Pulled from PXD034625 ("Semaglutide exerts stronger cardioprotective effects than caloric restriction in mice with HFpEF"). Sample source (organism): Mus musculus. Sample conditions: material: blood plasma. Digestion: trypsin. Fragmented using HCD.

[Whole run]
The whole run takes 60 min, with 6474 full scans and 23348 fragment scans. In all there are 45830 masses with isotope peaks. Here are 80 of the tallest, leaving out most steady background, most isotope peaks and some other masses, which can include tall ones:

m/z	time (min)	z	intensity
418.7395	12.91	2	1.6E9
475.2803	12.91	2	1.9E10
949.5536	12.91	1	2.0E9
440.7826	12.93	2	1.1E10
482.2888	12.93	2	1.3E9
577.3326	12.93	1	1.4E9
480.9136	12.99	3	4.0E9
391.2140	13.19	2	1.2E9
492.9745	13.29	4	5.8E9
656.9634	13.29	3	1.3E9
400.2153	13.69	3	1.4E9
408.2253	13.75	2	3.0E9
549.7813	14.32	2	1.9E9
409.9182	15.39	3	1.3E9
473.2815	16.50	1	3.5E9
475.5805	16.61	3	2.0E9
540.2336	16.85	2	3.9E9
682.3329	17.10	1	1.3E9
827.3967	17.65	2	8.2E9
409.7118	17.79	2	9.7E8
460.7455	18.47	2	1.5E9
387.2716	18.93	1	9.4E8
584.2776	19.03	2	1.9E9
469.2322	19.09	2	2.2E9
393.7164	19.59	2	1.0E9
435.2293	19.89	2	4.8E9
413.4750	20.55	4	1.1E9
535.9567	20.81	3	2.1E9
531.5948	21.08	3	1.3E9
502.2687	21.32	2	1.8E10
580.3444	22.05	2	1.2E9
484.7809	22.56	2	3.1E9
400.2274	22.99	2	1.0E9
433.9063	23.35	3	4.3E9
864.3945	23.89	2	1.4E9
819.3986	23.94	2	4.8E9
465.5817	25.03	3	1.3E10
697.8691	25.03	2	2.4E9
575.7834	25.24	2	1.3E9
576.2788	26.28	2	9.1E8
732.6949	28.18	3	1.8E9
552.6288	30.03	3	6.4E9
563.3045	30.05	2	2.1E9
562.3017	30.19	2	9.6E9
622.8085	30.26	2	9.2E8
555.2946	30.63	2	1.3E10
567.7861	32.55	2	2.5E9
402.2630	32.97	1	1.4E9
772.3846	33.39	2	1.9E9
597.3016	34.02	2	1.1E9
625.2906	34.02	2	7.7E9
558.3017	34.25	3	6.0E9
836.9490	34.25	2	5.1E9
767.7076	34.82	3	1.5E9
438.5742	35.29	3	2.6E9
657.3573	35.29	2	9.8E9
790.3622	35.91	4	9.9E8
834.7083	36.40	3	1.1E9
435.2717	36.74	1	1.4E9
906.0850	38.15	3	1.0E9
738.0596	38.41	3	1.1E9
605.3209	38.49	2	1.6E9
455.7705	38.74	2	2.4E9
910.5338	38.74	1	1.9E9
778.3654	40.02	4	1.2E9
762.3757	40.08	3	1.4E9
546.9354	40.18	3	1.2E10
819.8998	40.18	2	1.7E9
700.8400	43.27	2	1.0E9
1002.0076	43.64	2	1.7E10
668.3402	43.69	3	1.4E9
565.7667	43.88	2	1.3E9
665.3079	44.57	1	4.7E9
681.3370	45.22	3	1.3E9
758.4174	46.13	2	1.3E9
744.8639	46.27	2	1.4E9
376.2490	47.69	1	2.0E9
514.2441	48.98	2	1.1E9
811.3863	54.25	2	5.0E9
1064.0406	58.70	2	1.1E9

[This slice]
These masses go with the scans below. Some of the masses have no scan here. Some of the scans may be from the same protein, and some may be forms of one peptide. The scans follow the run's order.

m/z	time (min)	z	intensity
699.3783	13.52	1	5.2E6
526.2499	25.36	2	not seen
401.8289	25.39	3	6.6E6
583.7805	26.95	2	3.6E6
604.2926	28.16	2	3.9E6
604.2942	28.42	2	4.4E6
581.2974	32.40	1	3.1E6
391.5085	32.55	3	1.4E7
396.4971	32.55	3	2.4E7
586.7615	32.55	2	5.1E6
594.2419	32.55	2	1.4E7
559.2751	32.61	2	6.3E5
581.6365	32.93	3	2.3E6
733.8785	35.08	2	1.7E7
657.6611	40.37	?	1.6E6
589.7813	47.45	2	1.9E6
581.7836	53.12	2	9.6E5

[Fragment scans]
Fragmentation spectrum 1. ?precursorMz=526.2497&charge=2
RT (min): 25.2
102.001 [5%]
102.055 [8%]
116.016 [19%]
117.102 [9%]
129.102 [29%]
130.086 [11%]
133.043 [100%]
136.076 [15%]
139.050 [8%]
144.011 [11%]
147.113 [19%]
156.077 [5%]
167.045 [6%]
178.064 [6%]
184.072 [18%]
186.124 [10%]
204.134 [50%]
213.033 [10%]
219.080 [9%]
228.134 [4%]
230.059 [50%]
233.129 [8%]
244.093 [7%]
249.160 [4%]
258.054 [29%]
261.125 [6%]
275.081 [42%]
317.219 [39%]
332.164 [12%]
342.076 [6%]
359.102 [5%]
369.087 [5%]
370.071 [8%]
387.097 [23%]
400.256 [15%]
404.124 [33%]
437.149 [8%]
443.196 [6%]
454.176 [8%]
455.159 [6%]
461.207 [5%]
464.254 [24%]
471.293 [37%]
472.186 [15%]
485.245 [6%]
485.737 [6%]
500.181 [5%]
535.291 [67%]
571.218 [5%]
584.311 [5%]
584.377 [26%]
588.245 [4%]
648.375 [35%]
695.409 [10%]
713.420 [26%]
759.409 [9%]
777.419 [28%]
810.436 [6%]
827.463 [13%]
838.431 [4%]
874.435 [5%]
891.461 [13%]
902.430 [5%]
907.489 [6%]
Interpreted peaks: y1 +K = 147.113 | y2 +G = 204.134 | y3 +L = 317.219 | y4 +M(+15.99) = 464.254 | y5 +A = 535.291 | y6 +L = 648.375 | y7 +E = 777.419 | y8 +N = 891.461 | b2 +C(+57.02)N = 275.081 | b3 +E = 404.124 | b5 +LA = 588.245 | y1-H2O = 129.102 | y1-NH3 = 130.086 | y2-H2O = 186.124 | y4-CH4SO = 400.256 | y5-CH4SO = 471.293 | y6-CH4SO = 584.377 | y7-CH4SO = 713.420 | y7-H2O = 759.409 | y8-CH4SO = 827.463 | y8-NH3 = 874.435 | b2-NH3 = 258.054 | b3-NH3 = 387.097 | b4-NH3 = 500.181 | b5-NH3 = 571.218 | a1 = 133.043 | internal AM(+15.99) = 219.080 | internal NE = 244.093 | internal M(+15.99)L = 261.125 | internal LAM(+15.99) = 332.164 | internal ELAM(+15.99) = 461.207 | immonium E = 102.055
Possible identities:
1) C(+57.02)NELAM(+15.99)LGK [0.99]
Source protein: Vitamin D-binding protein (Gc, P21614)

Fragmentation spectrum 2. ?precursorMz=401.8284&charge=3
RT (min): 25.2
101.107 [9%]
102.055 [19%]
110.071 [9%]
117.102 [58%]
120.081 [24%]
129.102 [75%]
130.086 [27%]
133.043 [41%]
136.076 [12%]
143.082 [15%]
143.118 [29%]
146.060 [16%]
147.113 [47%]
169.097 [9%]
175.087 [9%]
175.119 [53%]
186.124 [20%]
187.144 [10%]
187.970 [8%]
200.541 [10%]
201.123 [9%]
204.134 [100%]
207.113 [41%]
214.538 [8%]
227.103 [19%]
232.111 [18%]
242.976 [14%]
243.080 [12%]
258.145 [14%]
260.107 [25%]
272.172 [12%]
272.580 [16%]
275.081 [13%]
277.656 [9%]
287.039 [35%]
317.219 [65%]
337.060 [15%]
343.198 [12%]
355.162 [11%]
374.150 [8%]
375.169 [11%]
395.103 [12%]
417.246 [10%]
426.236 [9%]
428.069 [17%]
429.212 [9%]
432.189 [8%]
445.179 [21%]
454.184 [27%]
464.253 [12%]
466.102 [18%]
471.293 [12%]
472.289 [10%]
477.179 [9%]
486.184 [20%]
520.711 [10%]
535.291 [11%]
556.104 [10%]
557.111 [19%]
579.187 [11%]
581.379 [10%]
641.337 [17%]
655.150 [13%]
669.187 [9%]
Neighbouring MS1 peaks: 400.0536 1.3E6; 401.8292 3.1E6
Against scan 1, this peptide measures about 151.98 Da heavier. Shared peaks include that scan's y1, y2, y3, y4 and y5. Moved by the same mass: scan 1's b3 to 556.104 (b4 here).
Interpreted peaks: y1 +K = 147.113 | y2 +G = 204.134 | y3 +L = 317.219 | y4 +M(+15.99) = 464.253 | y5 +A = 535.291 | b2 +VC(+57.02) = 260.107 | b3 +N = 374.150 | b4 +E(+52.91) = 556.104 | b5 +L = 669.187 | y1-H2O = 129.102 | y1-NH3 = 130.086 | y2-H2O = 186.124 | y5-CH4SO = 471.293 | a2 = 232.111 | immonium K = 101.107 | immonium C(cam) = 133.043
Possible identities:
1) VC(+57.02)NELAM(+15.99)LGK and an iron(III) ion in place of three protons (+52.911 Da), position not fixed by the fragments [0.90]
Source protein: Vitamin D-binding protein (Gc, P21614)

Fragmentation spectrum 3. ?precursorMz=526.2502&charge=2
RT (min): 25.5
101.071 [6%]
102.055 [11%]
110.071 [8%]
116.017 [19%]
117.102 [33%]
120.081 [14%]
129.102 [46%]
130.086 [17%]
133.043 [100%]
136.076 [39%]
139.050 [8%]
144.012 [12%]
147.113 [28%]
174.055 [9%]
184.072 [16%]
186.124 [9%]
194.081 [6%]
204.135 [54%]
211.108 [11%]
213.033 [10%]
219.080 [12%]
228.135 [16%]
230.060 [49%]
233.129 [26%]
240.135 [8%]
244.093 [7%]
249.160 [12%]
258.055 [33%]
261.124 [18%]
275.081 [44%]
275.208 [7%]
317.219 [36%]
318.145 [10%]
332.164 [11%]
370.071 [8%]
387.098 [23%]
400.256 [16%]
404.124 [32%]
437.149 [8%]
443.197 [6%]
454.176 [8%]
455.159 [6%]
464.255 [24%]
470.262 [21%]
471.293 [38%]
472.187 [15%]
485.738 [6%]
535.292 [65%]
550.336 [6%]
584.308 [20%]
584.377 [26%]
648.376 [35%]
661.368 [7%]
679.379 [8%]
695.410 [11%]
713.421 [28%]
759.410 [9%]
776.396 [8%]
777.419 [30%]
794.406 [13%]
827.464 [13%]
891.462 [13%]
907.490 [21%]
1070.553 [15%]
Same precursor as scan 1 and at about the same time. Recurring here: that scan's y1, y2, y3, y4, y5, y6, y7 and y8.
Interpreted peaks: y1 +K = 147.113 | y2 +G = 204.135 | y3 +L = 317.219 | y4 +M(+15.99) = 464.255 | y5 +A = 535.292 | y6 +L = 648.376 | y7 +E = 777.419 | y8 +N = 891.462 | b2 +C(+57.02)N = 275.081 | b3 +E = 404.124 | y1-H2O = 129.102 | y1-NH3 = 130.086 | y2-H2O = 186.124 | y4-CH4SO = 400.256 | y5-CH4SO = 471.293 | y6-CH4SO = 584.377 | y7-CH4SO = 713.421 | y7-H2O = 759.410 | y8-CH4SO = 827.464 | b2-NH3 = 258.055 | b3-NH3 = 387.098 | a1 = 133.043 | internal AM(+15.99) = 219.080 | internal NE = 244.093 | internal LAM(+15.99) = 332.164 | immonium E = 102.055
Possible identities:
1) C(+57.02)NELAM(+15.99)LGK [0.99]
Source protein: Vitamin D-binding protein (Gc, P21614)

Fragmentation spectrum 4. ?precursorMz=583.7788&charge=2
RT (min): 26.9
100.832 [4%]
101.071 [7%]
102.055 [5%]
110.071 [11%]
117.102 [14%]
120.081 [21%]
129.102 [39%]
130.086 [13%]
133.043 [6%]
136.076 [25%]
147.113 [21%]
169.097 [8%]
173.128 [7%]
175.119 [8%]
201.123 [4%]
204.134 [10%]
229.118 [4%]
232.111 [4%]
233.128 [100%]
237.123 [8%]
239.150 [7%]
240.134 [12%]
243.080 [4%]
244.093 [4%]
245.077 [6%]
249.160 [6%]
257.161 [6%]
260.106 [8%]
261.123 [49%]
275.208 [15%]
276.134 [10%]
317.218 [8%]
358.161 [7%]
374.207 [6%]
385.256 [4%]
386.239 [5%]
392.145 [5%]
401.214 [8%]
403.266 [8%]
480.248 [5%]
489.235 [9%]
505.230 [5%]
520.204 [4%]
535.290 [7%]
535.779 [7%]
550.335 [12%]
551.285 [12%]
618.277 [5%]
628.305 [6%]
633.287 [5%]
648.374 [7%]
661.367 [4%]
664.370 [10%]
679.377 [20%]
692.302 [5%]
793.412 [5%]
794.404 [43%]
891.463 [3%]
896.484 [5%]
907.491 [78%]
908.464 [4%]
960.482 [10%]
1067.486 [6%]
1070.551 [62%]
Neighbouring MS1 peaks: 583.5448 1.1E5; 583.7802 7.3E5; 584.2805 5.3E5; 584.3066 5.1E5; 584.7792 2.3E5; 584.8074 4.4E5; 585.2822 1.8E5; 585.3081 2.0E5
Interpreted peaks: y1 +K = 147.113 | y2 +G = 204.134 | y3 +L = 317.218 | y4 +M(+31.99) = 480.248 | y5 +A = 551.285 | y6 +L = 664.370 | y7 +E = 793.412 | y9 +C(+57.02)N = 1067.486 | b2 +VC(+57.02) = 260.106 | y1-H2O = 129.102 | y1-NH3 = 130.086 | a2 = 232.111 | immonium E = 102.055 | immonium C(cam) = 133.043
Possible identities:
1) VC(+57.02)NELAM(+31.99)LGK [0.40]
Source protein: Vitamin D-binding protein (Gc, P21614), if the peptide is right

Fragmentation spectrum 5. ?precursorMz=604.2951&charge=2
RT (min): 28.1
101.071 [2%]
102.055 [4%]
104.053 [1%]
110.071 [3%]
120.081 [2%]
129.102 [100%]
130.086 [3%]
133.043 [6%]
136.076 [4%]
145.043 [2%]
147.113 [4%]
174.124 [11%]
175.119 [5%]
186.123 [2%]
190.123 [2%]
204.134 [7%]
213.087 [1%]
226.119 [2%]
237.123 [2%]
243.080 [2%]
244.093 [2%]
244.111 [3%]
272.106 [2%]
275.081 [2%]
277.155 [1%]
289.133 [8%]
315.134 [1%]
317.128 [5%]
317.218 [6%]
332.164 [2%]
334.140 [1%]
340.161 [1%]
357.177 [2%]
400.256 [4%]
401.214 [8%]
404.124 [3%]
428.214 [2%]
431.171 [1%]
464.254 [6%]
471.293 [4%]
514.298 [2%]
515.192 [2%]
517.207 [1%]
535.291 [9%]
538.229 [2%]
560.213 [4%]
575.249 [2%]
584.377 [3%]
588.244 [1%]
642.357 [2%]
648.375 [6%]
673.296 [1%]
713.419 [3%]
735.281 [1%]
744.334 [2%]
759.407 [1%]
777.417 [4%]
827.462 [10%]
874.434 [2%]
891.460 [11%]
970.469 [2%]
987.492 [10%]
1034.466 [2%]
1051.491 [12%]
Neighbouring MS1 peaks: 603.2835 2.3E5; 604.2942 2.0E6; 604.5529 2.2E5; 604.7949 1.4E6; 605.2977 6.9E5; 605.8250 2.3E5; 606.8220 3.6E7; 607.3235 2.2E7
Against scan 2, the neutral mass is about 4.11 Da heavier. Recurring here: that scan's y1, y2, y3, y4 and y5. Shifted by that mass: that scan's b4 to 560.213, b5 to 673.296.
Interpreted peaks: y1 +K = 147.113 | y2 +G = 204.134 | y3 +L = 317.218 | y4 +M(+15.99) = 464.254 | y5 +A = 535.291 | y6 +L = 648.375 | y7 +E = 777.417 | y8 +N = 891.460 | y9 +C(+57.02) = 1051.491 | b2 +(+57.02)-VC(+57.02) = 317.128 | b3 +N = 431.171 | b4 +E = 560.213 | b5 +L = 673.296 | b6 +A = 744.334 | y1-NH3 = 130.086 | y2-H2O = 186.123 | y4-CH4SO = 400.256 | y5-CH4SO = 471.293 | y6-CH4SO = 584.377 | y7-CH4SO = 713.419 | y7-H2O = 759.407 | y8-CH4SO = 827.462 | y8-NH3 = 874.434 | y9-CH4SO = 987.492 | y9-NH3 = 1034.466 | a1 = 129.102 | a2 = 289.133 | internal NE = 244.093 | internal C(+57.02)N = 275.081 | internal LAM(+15.99) = 332.164 | internal NEL = 357.177 | internal C(+57.02)NE = 404.124 | internal NELA = 428.214 | internal C(+57.02)NEL = 517.207 | immonium E = 102.055 | immonium M = 104.053 | immonium C(cam) = 133.043
Possible identities:
1) (+57.02)-VC(+57.02)NELAM(+15.99)LGK [0.85]
Source protein: Vitamin D-binding protein (Gc, P21614)

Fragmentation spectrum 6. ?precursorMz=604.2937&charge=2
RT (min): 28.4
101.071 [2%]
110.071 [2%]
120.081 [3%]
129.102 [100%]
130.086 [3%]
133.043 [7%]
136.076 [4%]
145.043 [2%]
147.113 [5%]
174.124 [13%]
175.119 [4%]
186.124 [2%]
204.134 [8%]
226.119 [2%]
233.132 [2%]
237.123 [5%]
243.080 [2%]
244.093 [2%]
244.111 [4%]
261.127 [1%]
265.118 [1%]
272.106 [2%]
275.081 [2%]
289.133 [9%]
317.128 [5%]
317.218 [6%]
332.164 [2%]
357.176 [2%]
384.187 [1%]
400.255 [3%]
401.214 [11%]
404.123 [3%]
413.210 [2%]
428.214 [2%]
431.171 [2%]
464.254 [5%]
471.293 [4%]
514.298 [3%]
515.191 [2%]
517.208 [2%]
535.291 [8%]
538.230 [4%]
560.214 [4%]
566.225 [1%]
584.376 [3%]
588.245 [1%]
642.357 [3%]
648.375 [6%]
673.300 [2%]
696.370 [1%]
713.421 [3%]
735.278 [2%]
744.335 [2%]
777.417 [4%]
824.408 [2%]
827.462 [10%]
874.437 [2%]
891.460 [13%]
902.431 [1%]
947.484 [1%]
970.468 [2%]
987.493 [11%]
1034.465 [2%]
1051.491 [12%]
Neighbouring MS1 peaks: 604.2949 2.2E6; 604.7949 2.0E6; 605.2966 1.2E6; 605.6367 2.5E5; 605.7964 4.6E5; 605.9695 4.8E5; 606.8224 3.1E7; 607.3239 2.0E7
The same precursor as scan 5 and at about the same time. The peaks in common include that scan's y2, y3, y4, y5, y6, y7, y8 and y9.
Interpreted peaks: y1 +K = 147.113 | y2 +G = 204.134 | y3 +L = 317.218 | y4 +M(+15.99) = 464.254 | y5 +A = 535.291 | y6 +L = 648.375 | y7 +E = 777.417 | y8 +N = 891.460 | y9 +C(+57.02) = 1051.491 | b2 +(+57.02)-VC(+57.02) = 317.128 | b3 +N = 431.171 | b4 +E = 560.214 | b5 +L = 673.300 | b6 +A = 744.335 | y1-NH3 = 130.086 | y2-H2O = 186.124 | y4-CH4SO = 400.255 | y5-CH4SO = 471.293 | y6-CH4SO = 584.376 | y7-CH4SO = 713.421 | y8-CH4SO = 827.462 | y8-NH3 = 874.437 | y9-CH4SO = 987.493 | y9-NH3 = 1034.465 | a1 = 129.102 | a2 = 289.133 | internal M(+15.99)L-CO = 233.132 | internal NE = 244.093 | internal M(+15.99)L = 261.127 | internal C(+57.02)N = 275.081 | internal LAM(+15.99) = 332.164 | internal NEL = 357.176 | internal C(+57.02)NE = 404.123 | internal NELA = 428.214 | internal C(+57.02)NEL = 517.208 | immonium C(cam) = 133.043
Possible identities:
1) (+57.02)-VC(+57.02)NELAM(+15.99)LGK [0.85]
Source protein: Vitamin D-binding protein (Gc, P21614)

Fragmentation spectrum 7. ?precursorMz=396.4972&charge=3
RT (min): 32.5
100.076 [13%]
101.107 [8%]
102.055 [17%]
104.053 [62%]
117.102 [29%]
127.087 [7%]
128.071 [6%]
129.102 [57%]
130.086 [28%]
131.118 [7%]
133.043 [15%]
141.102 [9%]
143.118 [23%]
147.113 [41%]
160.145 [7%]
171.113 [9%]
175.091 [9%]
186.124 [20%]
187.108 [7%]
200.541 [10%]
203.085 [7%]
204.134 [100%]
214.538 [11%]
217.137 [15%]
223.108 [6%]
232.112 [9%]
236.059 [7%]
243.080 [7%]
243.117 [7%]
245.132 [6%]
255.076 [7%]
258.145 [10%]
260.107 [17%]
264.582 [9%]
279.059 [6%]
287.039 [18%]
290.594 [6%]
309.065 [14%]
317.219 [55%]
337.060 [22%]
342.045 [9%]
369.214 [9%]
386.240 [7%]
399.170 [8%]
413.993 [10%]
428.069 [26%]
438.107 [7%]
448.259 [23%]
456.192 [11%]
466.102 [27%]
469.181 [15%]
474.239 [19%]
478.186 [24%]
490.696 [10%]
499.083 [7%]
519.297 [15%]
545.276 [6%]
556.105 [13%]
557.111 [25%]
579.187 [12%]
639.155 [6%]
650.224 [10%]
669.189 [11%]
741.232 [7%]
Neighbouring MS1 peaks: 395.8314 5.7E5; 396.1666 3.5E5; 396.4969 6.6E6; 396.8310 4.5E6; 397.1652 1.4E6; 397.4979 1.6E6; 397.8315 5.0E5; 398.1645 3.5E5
Against scan 2, this peptide measures about 15.99 Da lighter. The peaks in common include scan 2's b2, b4, b5, y1, y2 and y3. Shifted by that mass: scan 2's y4 to 448.259, y5 to 519.297.
Interpreted peaks: y1 +K = 147.113 | y2 +G = 204.134 | y3 +L = 317.219 | y4 +M = 448.259 | y5 +A = 519.297 | b2 +VC(+57.02) = 260.107 | b4 +NE(+52.91) = 556.105 | b5 +L = 669.189 | y1-H2O = 129.102 | y1-NH3 = 130.086 | y2-H2O = 186.124 | y2-NH3 = 187.108 | a2 = 232.112 | immonium K = 101.107 | immonium M = 104.053 | immonium C(cam) = 133.043
Possible identities:
1) VC(+57.02)NELAMLGK plus an iron(III) ion in place of three protons (+52.911 Da), site not determined [0.90]
Source protein: Vitamin D-binding protein (Gc, P21614)

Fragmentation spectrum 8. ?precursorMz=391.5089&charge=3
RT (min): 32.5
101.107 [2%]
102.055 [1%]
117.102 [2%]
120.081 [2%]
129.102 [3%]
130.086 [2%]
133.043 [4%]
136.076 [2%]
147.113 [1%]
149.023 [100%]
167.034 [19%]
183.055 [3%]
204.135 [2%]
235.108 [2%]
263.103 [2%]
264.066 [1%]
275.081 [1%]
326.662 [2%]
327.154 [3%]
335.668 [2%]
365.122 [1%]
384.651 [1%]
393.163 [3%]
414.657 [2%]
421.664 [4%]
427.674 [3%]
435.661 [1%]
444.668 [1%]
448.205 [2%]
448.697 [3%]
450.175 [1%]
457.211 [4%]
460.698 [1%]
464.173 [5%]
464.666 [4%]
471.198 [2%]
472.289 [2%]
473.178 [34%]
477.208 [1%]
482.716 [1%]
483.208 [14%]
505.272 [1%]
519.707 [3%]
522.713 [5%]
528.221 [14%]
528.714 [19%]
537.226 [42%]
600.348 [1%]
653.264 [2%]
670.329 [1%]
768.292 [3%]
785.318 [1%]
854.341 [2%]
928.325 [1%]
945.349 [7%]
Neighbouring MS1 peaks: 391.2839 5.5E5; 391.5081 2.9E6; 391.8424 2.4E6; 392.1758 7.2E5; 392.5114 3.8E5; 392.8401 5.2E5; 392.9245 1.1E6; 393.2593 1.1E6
Interpreted peaks: no ion series assigned
Possible identities: unassigned

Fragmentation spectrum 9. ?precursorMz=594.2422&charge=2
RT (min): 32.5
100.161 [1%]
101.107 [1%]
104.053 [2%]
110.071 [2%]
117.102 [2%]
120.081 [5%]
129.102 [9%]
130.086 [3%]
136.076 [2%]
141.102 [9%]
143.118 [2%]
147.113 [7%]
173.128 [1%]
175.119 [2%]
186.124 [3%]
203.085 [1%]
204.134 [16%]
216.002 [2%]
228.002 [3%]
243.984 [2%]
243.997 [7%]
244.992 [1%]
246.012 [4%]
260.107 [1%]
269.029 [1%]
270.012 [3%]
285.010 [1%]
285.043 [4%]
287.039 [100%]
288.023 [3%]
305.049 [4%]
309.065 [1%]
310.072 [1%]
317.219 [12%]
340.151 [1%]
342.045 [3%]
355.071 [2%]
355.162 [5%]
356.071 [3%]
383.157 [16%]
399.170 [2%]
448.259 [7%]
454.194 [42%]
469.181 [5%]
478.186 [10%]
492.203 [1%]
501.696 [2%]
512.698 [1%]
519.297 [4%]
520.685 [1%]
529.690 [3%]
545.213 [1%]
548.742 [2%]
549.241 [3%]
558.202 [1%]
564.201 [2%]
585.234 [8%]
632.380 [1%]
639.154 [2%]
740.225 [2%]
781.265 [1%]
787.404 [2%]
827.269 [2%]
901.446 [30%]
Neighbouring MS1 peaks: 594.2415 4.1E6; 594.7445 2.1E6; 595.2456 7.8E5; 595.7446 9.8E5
Same neutral mass as scan 7, in a different charge state and at about the same time. Recurring here: that scan's b2, y1, y2, y3, y4 and y5.
Interpreted peaks: y1 +K = 147.113 | y2 +G = 204.134 | y3 +L = 317.219 | y4 +M = 448.259 | y5 +A = 519.297 | y6 +L = 632.380 | b2 +VC(+57.02) = 260.107 | b6 = 740.225 | y1-H2O = 129.102 | y1-NH3 = 130.086 | y2-H2O = 186.124 | p-H2O++ = 585.234 | immonium K = 101.107 | immonium M = 104.053
Possible identities:
1) VC(+57.02)NELAMLGK plus an iron(III) ion in place of three protons (+52.911 Da), site not determined [0.90]
Source protein: Vitamin D-binding protein (Gc, P21614)

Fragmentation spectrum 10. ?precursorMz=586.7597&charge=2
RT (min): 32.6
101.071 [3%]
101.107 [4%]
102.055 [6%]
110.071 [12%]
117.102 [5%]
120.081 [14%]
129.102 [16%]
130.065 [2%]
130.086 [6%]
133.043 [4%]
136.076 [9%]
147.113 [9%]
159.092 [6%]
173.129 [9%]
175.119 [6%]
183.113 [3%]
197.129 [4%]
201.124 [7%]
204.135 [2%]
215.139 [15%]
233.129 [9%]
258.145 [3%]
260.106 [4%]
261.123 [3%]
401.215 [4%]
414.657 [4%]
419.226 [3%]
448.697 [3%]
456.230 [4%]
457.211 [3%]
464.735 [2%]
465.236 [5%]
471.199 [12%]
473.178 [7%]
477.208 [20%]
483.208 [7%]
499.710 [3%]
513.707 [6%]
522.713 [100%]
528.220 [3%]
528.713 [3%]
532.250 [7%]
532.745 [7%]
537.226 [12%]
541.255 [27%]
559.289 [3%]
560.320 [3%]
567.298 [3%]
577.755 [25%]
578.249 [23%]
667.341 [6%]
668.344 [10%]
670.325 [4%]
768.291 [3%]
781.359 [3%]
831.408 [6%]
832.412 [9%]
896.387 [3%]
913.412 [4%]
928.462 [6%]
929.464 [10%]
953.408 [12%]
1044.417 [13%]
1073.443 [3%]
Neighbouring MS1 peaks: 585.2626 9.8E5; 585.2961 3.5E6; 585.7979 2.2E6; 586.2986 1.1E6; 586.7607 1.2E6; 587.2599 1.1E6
Interpreted peaks: y1 +K = 147.113 | y2 +G = 204.135 | y8 = 913.412 | y8++ = 457.211 | y9 +C(+57.02) = 1073.443 | y9++ = 537.226 | b2 +VC(+57.02) = 260.106 | y1-H2O = 129.102 | y1-NH3 = 130.086 | y7-H2O = 781.359 | y8-NH3 = 896.387 | y8-NH3++ = 448.697 | y9-H2O++ = 528.220 | y9-NH3++ = 528.713 | p-H2O++ = 577.755 | p-NH3++ = 578.249 | immonium K = 101.107 | immonium C(cam) = 133.043
Possible identities:
1) VC(+57.02)NELAMLGK + a calcium ion in place of two protons (+37.947 Da) (site open) [0.40]
Source protein: Vitamin D-binding protein (Gc, P21614), if the peptide is right

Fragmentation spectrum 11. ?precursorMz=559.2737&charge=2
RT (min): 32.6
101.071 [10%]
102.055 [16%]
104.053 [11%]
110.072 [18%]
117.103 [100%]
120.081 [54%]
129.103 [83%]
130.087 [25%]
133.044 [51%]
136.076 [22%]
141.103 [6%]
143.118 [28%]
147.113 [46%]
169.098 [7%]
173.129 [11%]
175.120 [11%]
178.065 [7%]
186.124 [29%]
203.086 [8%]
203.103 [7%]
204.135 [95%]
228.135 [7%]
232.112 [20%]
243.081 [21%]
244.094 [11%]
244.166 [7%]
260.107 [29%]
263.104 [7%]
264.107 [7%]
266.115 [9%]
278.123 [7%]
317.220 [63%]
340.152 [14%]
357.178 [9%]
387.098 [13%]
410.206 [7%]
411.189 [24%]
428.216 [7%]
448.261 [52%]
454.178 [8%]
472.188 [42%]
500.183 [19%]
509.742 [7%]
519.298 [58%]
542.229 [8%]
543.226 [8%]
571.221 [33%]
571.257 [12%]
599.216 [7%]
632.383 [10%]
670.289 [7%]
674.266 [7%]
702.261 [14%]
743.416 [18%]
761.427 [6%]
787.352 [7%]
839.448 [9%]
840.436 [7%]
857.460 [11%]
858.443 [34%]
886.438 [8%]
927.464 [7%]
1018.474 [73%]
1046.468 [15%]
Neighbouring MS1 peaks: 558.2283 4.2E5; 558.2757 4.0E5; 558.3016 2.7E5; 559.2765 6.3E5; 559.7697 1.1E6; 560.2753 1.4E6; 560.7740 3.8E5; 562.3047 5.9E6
Relative to scan 7, the neutral mass is about 69.94 Da lighter. The peaks in common include scan 7's b2, y1, y2, y3, y4 and y5.
Interpreted peaks: y1 +K = 147.113 | y2 +G = 204.135 | y3 +L = 317.220 | y4 +M = 448.261 | y5 +A = 519.298 | y6 +L = 632.383 | y7 +E = 761.427 | y8 +N(-17.03) = 858.443 | y9 +C(+57.02) = 1018.474 | y9++ = 509.742 | b2 +VC(+57.02) = 260.107 | b6 = 670.289 | y1-H2O = 129.103 | y1-NH3 = 130.087 | y2-H2O = 186.124 | y7-H2O = 743.416 | y8-H2O = 840.436 | a2 = 232.112 | internal AM = 203.086 | internal N(-17.03)EL = 340.152 | internal C(+57.02)N(-17.03)E = 387.098 | internal N(-17.03)ELA = 411.189 | internal C(+57.02)N(-17.03)EL = 500.183 | immonium E = 102.055 | immonium M = 104.053 | immonium C(cam) = 133.044
Possible identities:
1) VC(+57.02)N(-17.03)ELAMLGK [0.75]
Source protein: Vitamin D-binding protein (Gc, P21614), if the peptide is right

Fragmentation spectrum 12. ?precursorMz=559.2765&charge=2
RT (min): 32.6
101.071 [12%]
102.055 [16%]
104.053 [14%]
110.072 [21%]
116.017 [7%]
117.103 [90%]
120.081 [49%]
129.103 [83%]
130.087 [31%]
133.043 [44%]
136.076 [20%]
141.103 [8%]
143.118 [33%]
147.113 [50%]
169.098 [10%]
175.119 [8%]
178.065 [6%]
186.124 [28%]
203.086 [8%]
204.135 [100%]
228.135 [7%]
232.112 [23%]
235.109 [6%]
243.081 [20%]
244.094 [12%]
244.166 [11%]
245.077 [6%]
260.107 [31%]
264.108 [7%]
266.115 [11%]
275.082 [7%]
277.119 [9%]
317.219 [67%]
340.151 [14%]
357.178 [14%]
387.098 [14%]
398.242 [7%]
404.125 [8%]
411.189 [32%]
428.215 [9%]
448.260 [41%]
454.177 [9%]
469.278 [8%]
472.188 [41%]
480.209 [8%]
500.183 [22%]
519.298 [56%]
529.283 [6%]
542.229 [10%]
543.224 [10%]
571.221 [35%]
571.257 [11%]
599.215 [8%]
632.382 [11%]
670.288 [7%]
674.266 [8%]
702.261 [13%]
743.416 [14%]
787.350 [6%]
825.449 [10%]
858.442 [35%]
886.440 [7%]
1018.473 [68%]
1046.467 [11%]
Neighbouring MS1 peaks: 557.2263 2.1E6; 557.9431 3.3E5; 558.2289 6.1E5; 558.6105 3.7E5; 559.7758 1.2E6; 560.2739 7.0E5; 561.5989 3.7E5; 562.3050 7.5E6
Interpreted peaks: y1 +K = 147.113 | y2 +G = 204.135 | y3 +L = 317.219 | y4 +M = 448.260 | y5 +A = 519.298 | y6 +L = 632.382 | y8 +N(-17.03)E = 858.442 | y9 +C(+57.02) = 1018.473 | b2 +VC(+57.02) = 260.107 | b6 = 670.288 | y1-H2O = 129.103 | y1-NH3 = 130.087 | y2-H2O = 186.124 | y7-H2O = 743.416 | a2 = 232.112 | internal N(-17.03)EL = 340.151 | internal C(+57.02)N(-17.03)E = 387.098 | internal N(-17.03)ELA = 411.189 | internal C(+57.02)N(-17.03)EL = 500.183 | immonium E = 102.055 | immonium M = 104.053 | immonium C(cam) = 133.043
Possible identities:
1) VC(+57.02)N(-17.03)ELAMLGK [0.40]
Source protein: Vitamin D-binding protein (Gc, P21614), if the peptide is right

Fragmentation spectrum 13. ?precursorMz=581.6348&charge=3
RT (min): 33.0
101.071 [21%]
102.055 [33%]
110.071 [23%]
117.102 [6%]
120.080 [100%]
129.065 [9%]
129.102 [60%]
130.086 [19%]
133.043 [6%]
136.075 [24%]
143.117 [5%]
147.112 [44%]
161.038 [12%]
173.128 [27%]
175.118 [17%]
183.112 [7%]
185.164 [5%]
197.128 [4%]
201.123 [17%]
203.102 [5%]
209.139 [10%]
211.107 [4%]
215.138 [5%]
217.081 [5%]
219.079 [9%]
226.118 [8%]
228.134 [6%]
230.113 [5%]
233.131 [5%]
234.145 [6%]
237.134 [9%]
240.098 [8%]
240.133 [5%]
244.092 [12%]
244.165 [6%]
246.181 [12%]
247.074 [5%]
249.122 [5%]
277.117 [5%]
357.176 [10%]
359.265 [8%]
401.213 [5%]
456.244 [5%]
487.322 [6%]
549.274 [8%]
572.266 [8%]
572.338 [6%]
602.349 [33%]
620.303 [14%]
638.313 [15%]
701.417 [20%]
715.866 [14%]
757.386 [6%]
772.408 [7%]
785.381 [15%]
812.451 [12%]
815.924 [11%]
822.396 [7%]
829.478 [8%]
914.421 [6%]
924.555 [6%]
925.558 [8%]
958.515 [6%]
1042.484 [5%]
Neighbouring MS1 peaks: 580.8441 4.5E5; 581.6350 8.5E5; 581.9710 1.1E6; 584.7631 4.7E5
Interpreted peaks: y1 +K = 147.112 | y2 +V = 246.181 | y3 +L = 359.265 | y4 +Q = 487.322 | y4++ = 244.165 | y5 +N(+0.98) = 602.349 | y6 +V = 701.417 | y7 +Q = 829.478 | y8 +E = 958.515 | b6 = 638.313 | b7 +F = 785.381 | b8 +E = 914.421 | b9 +Q = 1042.484 | y1-H2O = 129.102 | y1-NH3 = 130.086 | y7-NH3 = 812.451 | b6-H2O = 620.303 | a7 = 757.386 | internal EQV = 357.176 | internal VN(+0.98)QL = 456.244 | immonium Q = 101.071 | immonium E = 102.055 | immonium F = 120.080
Possible identities:
1) KFSSSTFEQVN(+0.98)QLVK [0.98]
Source protein: Vitamin D-binding protein (Gc, P21614)

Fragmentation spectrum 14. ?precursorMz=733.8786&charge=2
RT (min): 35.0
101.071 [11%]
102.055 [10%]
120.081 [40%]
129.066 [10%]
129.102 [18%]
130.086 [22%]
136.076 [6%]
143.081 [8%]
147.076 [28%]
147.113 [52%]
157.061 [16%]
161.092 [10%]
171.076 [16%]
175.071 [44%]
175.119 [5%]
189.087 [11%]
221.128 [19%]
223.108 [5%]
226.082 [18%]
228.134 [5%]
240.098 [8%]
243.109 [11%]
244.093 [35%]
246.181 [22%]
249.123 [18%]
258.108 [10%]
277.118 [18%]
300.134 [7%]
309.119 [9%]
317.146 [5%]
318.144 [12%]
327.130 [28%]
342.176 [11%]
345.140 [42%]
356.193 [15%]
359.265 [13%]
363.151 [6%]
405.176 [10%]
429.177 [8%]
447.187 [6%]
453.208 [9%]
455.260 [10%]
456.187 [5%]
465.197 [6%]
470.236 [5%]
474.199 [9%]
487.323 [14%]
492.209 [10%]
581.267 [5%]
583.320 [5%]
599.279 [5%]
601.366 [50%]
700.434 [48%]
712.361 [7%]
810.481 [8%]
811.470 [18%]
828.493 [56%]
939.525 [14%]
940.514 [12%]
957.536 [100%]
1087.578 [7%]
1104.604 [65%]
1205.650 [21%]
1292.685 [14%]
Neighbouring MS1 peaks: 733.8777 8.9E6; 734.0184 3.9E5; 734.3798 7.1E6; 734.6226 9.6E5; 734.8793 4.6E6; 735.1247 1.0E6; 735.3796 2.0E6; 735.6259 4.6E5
Compared with scan 13, the neutral mass is about 276.14 Da lighter. Recurring here: that scan's y1, y2, y3 and y4.
Interpreted peaks: y1 +K = 147.113 | y2 +V = 246.181 | y3 +L = 359.265 | y4 +Q = 487.323 | y5 +N = 601.366 | y6 +V = 700.434 | y7 +Q = 828.493 | y8 +E = 957.536 | y9 +F = 1104.604 | y10 +T = 1205.650 | y11 +S = 1292.685 | b2 +SS = 175.071 | b4 +ST = 363.151 | y1-H2O = 129.102 | y1-NH3 = 130.086 | y7-NH3 = 811.470 | y8-H2O = 939.525 | y8-NH3 = 940.514 | y9-NH3 = 1087.578 | b2-H2O = 157.061 | b3-H2O = 244.093 | b4-H2O = 345.140 | b5-H2O = 492.209 | a2 = 147.076 | internal ST-CO = 161.092 | internal ST-H2O = 171.076 | internal ST = 189.087 | internal TF-CO = 221.128 | internal QV = 228.134 | internal EQ-H2O = 240.098 | internal NQ = 243.109 | internal TF = 249.123 | internal EQ = 258.108 | internal FE = 277.118 | internal QVN = 342.176 | internal NQL = 356.193 | internal FEQ = 405.176 | internal VNQL = 455.260 | internal STFE = 465.197 | internal QVNQ = 470.236 | immonium Q = 101.071 | immonium E = 102.055 | immonium F = 120.081
Possible identities:
1) SSSTFEQVNQLVK [0.99]
Source protein: Vitamin D-binding protein (Gc, P21614)

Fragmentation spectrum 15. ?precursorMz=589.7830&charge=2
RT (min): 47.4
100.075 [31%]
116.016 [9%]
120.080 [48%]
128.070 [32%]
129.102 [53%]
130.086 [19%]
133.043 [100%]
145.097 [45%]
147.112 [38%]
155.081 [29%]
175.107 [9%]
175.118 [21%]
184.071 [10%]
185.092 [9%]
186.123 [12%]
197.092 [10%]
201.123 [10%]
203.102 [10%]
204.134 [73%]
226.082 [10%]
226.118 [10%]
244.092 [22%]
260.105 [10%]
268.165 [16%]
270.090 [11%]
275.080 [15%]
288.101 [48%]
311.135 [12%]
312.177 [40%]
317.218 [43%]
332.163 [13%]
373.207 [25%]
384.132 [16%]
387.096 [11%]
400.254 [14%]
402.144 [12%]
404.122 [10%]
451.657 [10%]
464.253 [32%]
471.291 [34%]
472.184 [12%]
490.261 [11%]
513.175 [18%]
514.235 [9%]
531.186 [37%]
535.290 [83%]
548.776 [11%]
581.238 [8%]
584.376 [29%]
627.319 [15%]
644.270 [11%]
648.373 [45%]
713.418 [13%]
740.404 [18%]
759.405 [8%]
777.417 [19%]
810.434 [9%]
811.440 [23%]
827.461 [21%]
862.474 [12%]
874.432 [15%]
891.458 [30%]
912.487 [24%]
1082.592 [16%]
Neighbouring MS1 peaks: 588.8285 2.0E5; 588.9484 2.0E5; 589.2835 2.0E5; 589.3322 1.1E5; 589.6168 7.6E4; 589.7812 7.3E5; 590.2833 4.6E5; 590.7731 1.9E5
Against scan 6, this peptide measures about 29.02 Da lighter. The peaks in common include scan 6's y1, y2, y3, y4, y5, y6, y7 and y8. Shifted by that mass: that scan's b2 to 288.101, b3 to 402.144, b4 to 531.186, b5 to 644.270.
Interpreted peaks: y1 +K = 147.112 | y2 +G = 204.134 | y3 +L = 317.218 | y4 +M(+15.99) = 464.253 | y5 +A = 535.290 | y6 +L = 648.373 | y7 +E = 777.417 | y8 +N = 891.458 | b1 +(+27.99)-V = 128.070 | b2 +C(+57.02) = 288.101 | b3 +N = 402.144 | b4 +E = 531.186 | b5 +L = 644.270 | y1-H2O = 129.102 | y1-NH3 = 130.086 | y2-H2O = 186.123 | y4-CH4SO = 400.254 | y5-CH4SO = 471.291 | y6-CH4SO = 584.376 | y7-CH4SO = 713.418 | y7-H2O = 759.405 | y8-CH4SO = 827.461 | y8-NH3 = 874.432 | b2-H2O = 270.090 | b3-H2O = 384.132 | b4-H2O = 513.175 | a1 = 100.075 | a2 = 260.105 | internal NE-H2O = 226.082 | internal NE = 244.092 | internal C(+57.02)N = 275.080 | internal LAM(+15.99) = 332.163 | internal C(+57.02)NE = 404.122 | immonium C(cam) = 133.043
Possible identities:
1) (+27.99)-VC(+57.02)NELAM(+15.99)LGK [0.90]
Source protein: Vitamin D-binding protein (Gc, P21614)

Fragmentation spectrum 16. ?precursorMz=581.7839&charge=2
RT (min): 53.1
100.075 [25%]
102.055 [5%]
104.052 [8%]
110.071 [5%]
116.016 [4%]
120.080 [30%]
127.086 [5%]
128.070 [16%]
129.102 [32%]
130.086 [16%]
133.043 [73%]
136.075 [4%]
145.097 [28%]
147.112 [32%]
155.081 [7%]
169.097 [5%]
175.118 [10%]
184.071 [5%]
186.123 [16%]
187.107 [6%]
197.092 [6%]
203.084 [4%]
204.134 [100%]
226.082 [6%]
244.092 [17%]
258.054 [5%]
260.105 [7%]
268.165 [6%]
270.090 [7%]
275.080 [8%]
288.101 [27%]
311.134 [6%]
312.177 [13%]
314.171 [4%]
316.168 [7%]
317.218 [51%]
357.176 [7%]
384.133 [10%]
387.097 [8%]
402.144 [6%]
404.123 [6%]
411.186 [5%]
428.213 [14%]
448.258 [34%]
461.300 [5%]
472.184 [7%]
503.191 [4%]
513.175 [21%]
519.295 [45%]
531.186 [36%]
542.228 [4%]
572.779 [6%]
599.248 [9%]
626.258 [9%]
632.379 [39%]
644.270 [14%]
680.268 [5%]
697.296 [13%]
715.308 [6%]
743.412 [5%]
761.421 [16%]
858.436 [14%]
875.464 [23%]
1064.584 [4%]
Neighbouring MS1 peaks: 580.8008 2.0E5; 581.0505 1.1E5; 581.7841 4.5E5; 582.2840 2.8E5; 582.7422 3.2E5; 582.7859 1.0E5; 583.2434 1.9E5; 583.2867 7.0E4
Against scan 15, the neutral mass is about 16.00 Da lighter. The peaks in common include that scan's b1, b2, b3, b4, b5, y1, y2 and y3. Moved by the same mass: that scan's y4 to 448.258, y5 to 519.295, y6 to 632.379, y7 to 761.421, y8 to 875.464.
Interpreted peaks: y1 +K = 147.112 | y2 +G = 204.134 | y3 +L = 317.218 | y4 +M = 448.258 | y5 +A = 519.295 | y6 +L = 632.379 | y7 +E = 761.421 | y8 +N = 875.464 | b1 +(+27.99)-V = 128.070 | b2 +C(+57.02) = 288.101 | b3 +N = 402.144 | b4 +E = 531.186 | b5 +L = 644.270 | b6 +A = 715.308 | y1-H2O = 129.102 | y1-NH3 = 130.086 | y2-H2O = 186.123 | y2-NH3 = 187.107 | y7-H2O = 743.412 | y8-NH3 = 858.436 | b2-H2O = 270.090 | b3-H2O = 384.133 | b4-H2O = 513.175 | b5-H2O = 626.258 | b6-H2O = 697.296 | a1 = 100.075 | a2 = 260.105 | a4 = 503.191 | p-H2O++ = 572.779 | internal AM = 203.084 | internal NE-H2O = 226.082 | internal NE = 244.092 | internal C(+57.02)N = 275.080 | internal ELA = 314.171 | internal LAM = 316.168 | internal NEL = 357.176 | internal C(+57.02)NE = 404.123 | internal NELA = 428.213 | immonium E = 102.055 | immonium M = 104.052 | immonium C(cam) = 133.043
Possible identities:
1) (+27.99)-VC(+57.02)NELAMLGK [0.90]
Source protein: Vitamin D-binding protein (Gc, P21614)

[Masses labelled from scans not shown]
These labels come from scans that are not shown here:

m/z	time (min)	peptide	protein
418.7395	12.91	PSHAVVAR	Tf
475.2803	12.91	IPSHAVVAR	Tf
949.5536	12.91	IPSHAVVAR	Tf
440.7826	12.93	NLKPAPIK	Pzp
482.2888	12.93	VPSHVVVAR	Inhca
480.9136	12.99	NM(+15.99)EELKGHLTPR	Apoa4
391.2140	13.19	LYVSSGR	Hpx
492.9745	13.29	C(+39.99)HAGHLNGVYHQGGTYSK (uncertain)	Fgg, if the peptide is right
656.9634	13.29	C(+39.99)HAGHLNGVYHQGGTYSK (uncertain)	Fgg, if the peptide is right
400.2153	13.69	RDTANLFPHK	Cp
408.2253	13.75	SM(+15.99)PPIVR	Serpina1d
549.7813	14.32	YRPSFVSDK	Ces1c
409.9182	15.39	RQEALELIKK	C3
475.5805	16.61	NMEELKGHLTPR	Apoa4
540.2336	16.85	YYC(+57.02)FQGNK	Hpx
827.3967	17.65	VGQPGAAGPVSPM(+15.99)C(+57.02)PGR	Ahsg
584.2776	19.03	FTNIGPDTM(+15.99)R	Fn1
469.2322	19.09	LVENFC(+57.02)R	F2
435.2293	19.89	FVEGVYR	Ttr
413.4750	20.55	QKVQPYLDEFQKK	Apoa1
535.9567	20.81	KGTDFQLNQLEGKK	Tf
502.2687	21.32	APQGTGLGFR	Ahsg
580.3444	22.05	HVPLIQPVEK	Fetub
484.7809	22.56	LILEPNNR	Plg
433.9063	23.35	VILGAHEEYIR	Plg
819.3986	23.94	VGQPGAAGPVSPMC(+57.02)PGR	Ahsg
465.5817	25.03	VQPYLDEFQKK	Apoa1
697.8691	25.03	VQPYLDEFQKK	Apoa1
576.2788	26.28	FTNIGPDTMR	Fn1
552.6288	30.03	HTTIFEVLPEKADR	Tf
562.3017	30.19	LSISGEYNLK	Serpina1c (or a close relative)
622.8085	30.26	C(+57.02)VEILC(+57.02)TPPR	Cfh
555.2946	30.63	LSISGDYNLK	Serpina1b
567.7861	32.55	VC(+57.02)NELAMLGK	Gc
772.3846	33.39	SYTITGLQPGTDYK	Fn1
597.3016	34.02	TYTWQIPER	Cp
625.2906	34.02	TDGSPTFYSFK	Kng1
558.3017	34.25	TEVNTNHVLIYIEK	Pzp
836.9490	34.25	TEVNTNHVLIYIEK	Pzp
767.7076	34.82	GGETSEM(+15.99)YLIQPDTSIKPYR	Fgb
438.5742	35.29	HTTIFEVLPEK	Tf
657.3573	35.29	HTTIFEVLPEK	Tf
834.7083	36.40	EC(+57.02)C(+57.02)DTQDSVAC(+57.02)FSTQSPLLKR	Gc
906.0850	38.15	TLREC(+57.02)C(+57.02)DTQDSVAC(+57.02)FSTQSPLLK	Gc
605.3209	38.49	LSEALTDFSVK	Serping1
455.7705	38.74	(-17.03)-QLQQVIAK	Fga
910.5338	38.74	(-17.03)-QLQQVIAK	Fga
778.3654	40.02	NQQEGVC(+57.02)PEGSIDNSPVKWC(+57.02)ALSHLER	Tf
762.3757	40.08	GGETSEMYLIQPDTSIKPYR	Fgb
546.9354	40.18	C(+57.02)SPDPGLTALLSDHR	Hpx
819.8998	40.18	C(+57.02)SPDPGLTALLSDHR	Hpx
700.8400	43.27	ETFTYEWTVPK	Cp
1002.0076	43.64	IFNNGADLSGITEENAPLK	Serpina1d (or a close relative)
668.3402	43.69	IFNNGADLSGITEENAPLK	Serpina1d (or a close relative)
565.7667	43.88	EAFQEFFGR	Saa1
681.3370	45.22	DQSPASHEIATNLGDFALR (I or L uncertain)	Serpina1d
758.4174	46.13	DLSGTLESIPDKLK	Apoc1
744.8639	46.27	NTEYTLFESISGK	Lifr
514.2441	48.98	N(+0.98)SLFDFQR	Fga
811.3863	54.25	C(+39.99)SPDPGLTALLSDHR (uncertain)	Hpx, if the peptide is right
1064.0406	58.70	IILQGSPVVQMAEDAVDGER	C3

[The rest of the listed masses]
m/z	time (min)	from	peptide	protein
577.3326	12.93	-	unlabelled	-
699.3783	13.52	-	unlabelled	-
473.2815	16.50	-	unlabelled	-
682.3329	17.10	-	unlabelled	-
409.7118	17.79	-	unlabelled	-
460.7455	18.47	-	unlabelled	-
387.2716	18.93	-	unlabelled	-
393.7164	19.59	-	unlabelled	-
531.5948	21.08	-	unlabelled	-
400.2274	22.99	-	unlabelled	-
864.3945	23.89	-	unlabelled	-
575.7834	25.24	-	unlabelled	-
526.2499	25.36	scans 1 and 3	C(+57.02)NELAM(+15.99)LGK	Gc
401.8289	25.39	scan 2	VC(+57.02)NELAM(+15.99)LGK + an iron(III) ion in place of three protons (+52.911 Da) (site open)	Gc
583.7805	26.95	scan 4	VC(+57.02)NELAM(+31.99)LGK (only a guess)	Gc, if the peptide is right
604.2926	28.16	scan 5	(+57.02)-VC(+57.02)NELAM(+15.99)LGK	Gc
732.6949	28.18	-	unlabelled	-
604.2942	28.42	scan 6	(+57.02)-VC(+57.02)NELAM(+15.99)LGK	Gc
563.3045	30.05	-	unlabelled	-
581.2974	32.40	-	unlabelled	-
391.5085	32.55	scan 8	unlabelled	-
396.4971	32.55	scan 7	VC(+57.02)NELAMLGK, carrying an iron(III) ion in place of three protons (+52.911 Da) at an undetermined site	Gc
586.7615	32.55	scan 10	VC(+57.02)NELAMLGK + a calcium ion in place of two protons (+37.947 Da) (site open) (only a guess)	Gc, if the peptide is right
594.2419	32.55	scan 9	VC(+57.02)NELAMLGK and an iron(III) ion in place of three protons (+52.911 Da), position not fixed by the fragments	Gc
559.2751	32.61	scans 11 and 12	VC(+57.02)N(-17.03)ELAMLGK (uncertain)	Gc, if the peptide is right
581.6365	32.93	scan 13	KFSSSTFEQVN(+0.98)QLVK	Gc
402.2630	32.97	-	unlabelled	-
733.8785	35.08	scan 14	SSSTFEQVNQLVK	Gc
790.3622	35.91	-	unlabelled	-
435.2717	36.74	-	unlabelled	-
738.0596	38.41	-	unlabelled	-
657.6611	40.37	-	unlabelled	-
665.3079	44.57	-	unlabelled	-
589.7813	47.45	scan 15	(+27.99)-VC(+57.02)NELAM(+15.99)LGK	Gc
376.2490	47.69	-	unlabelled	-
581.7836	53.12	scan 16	(+27.99)-VC(+57.02)NELAMLGK	Gc

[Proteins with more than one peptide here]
- Scans 1, 2, 3, 5, 6, 7, 9, 13, 14, 15 and 16: 4 peptides of Vitamin D-binding protein (Gc, P21614). These scans cover residues 28-37 and 51-65 of its 476 residues. Scans 4, 10, 11 and 12 may belong here too.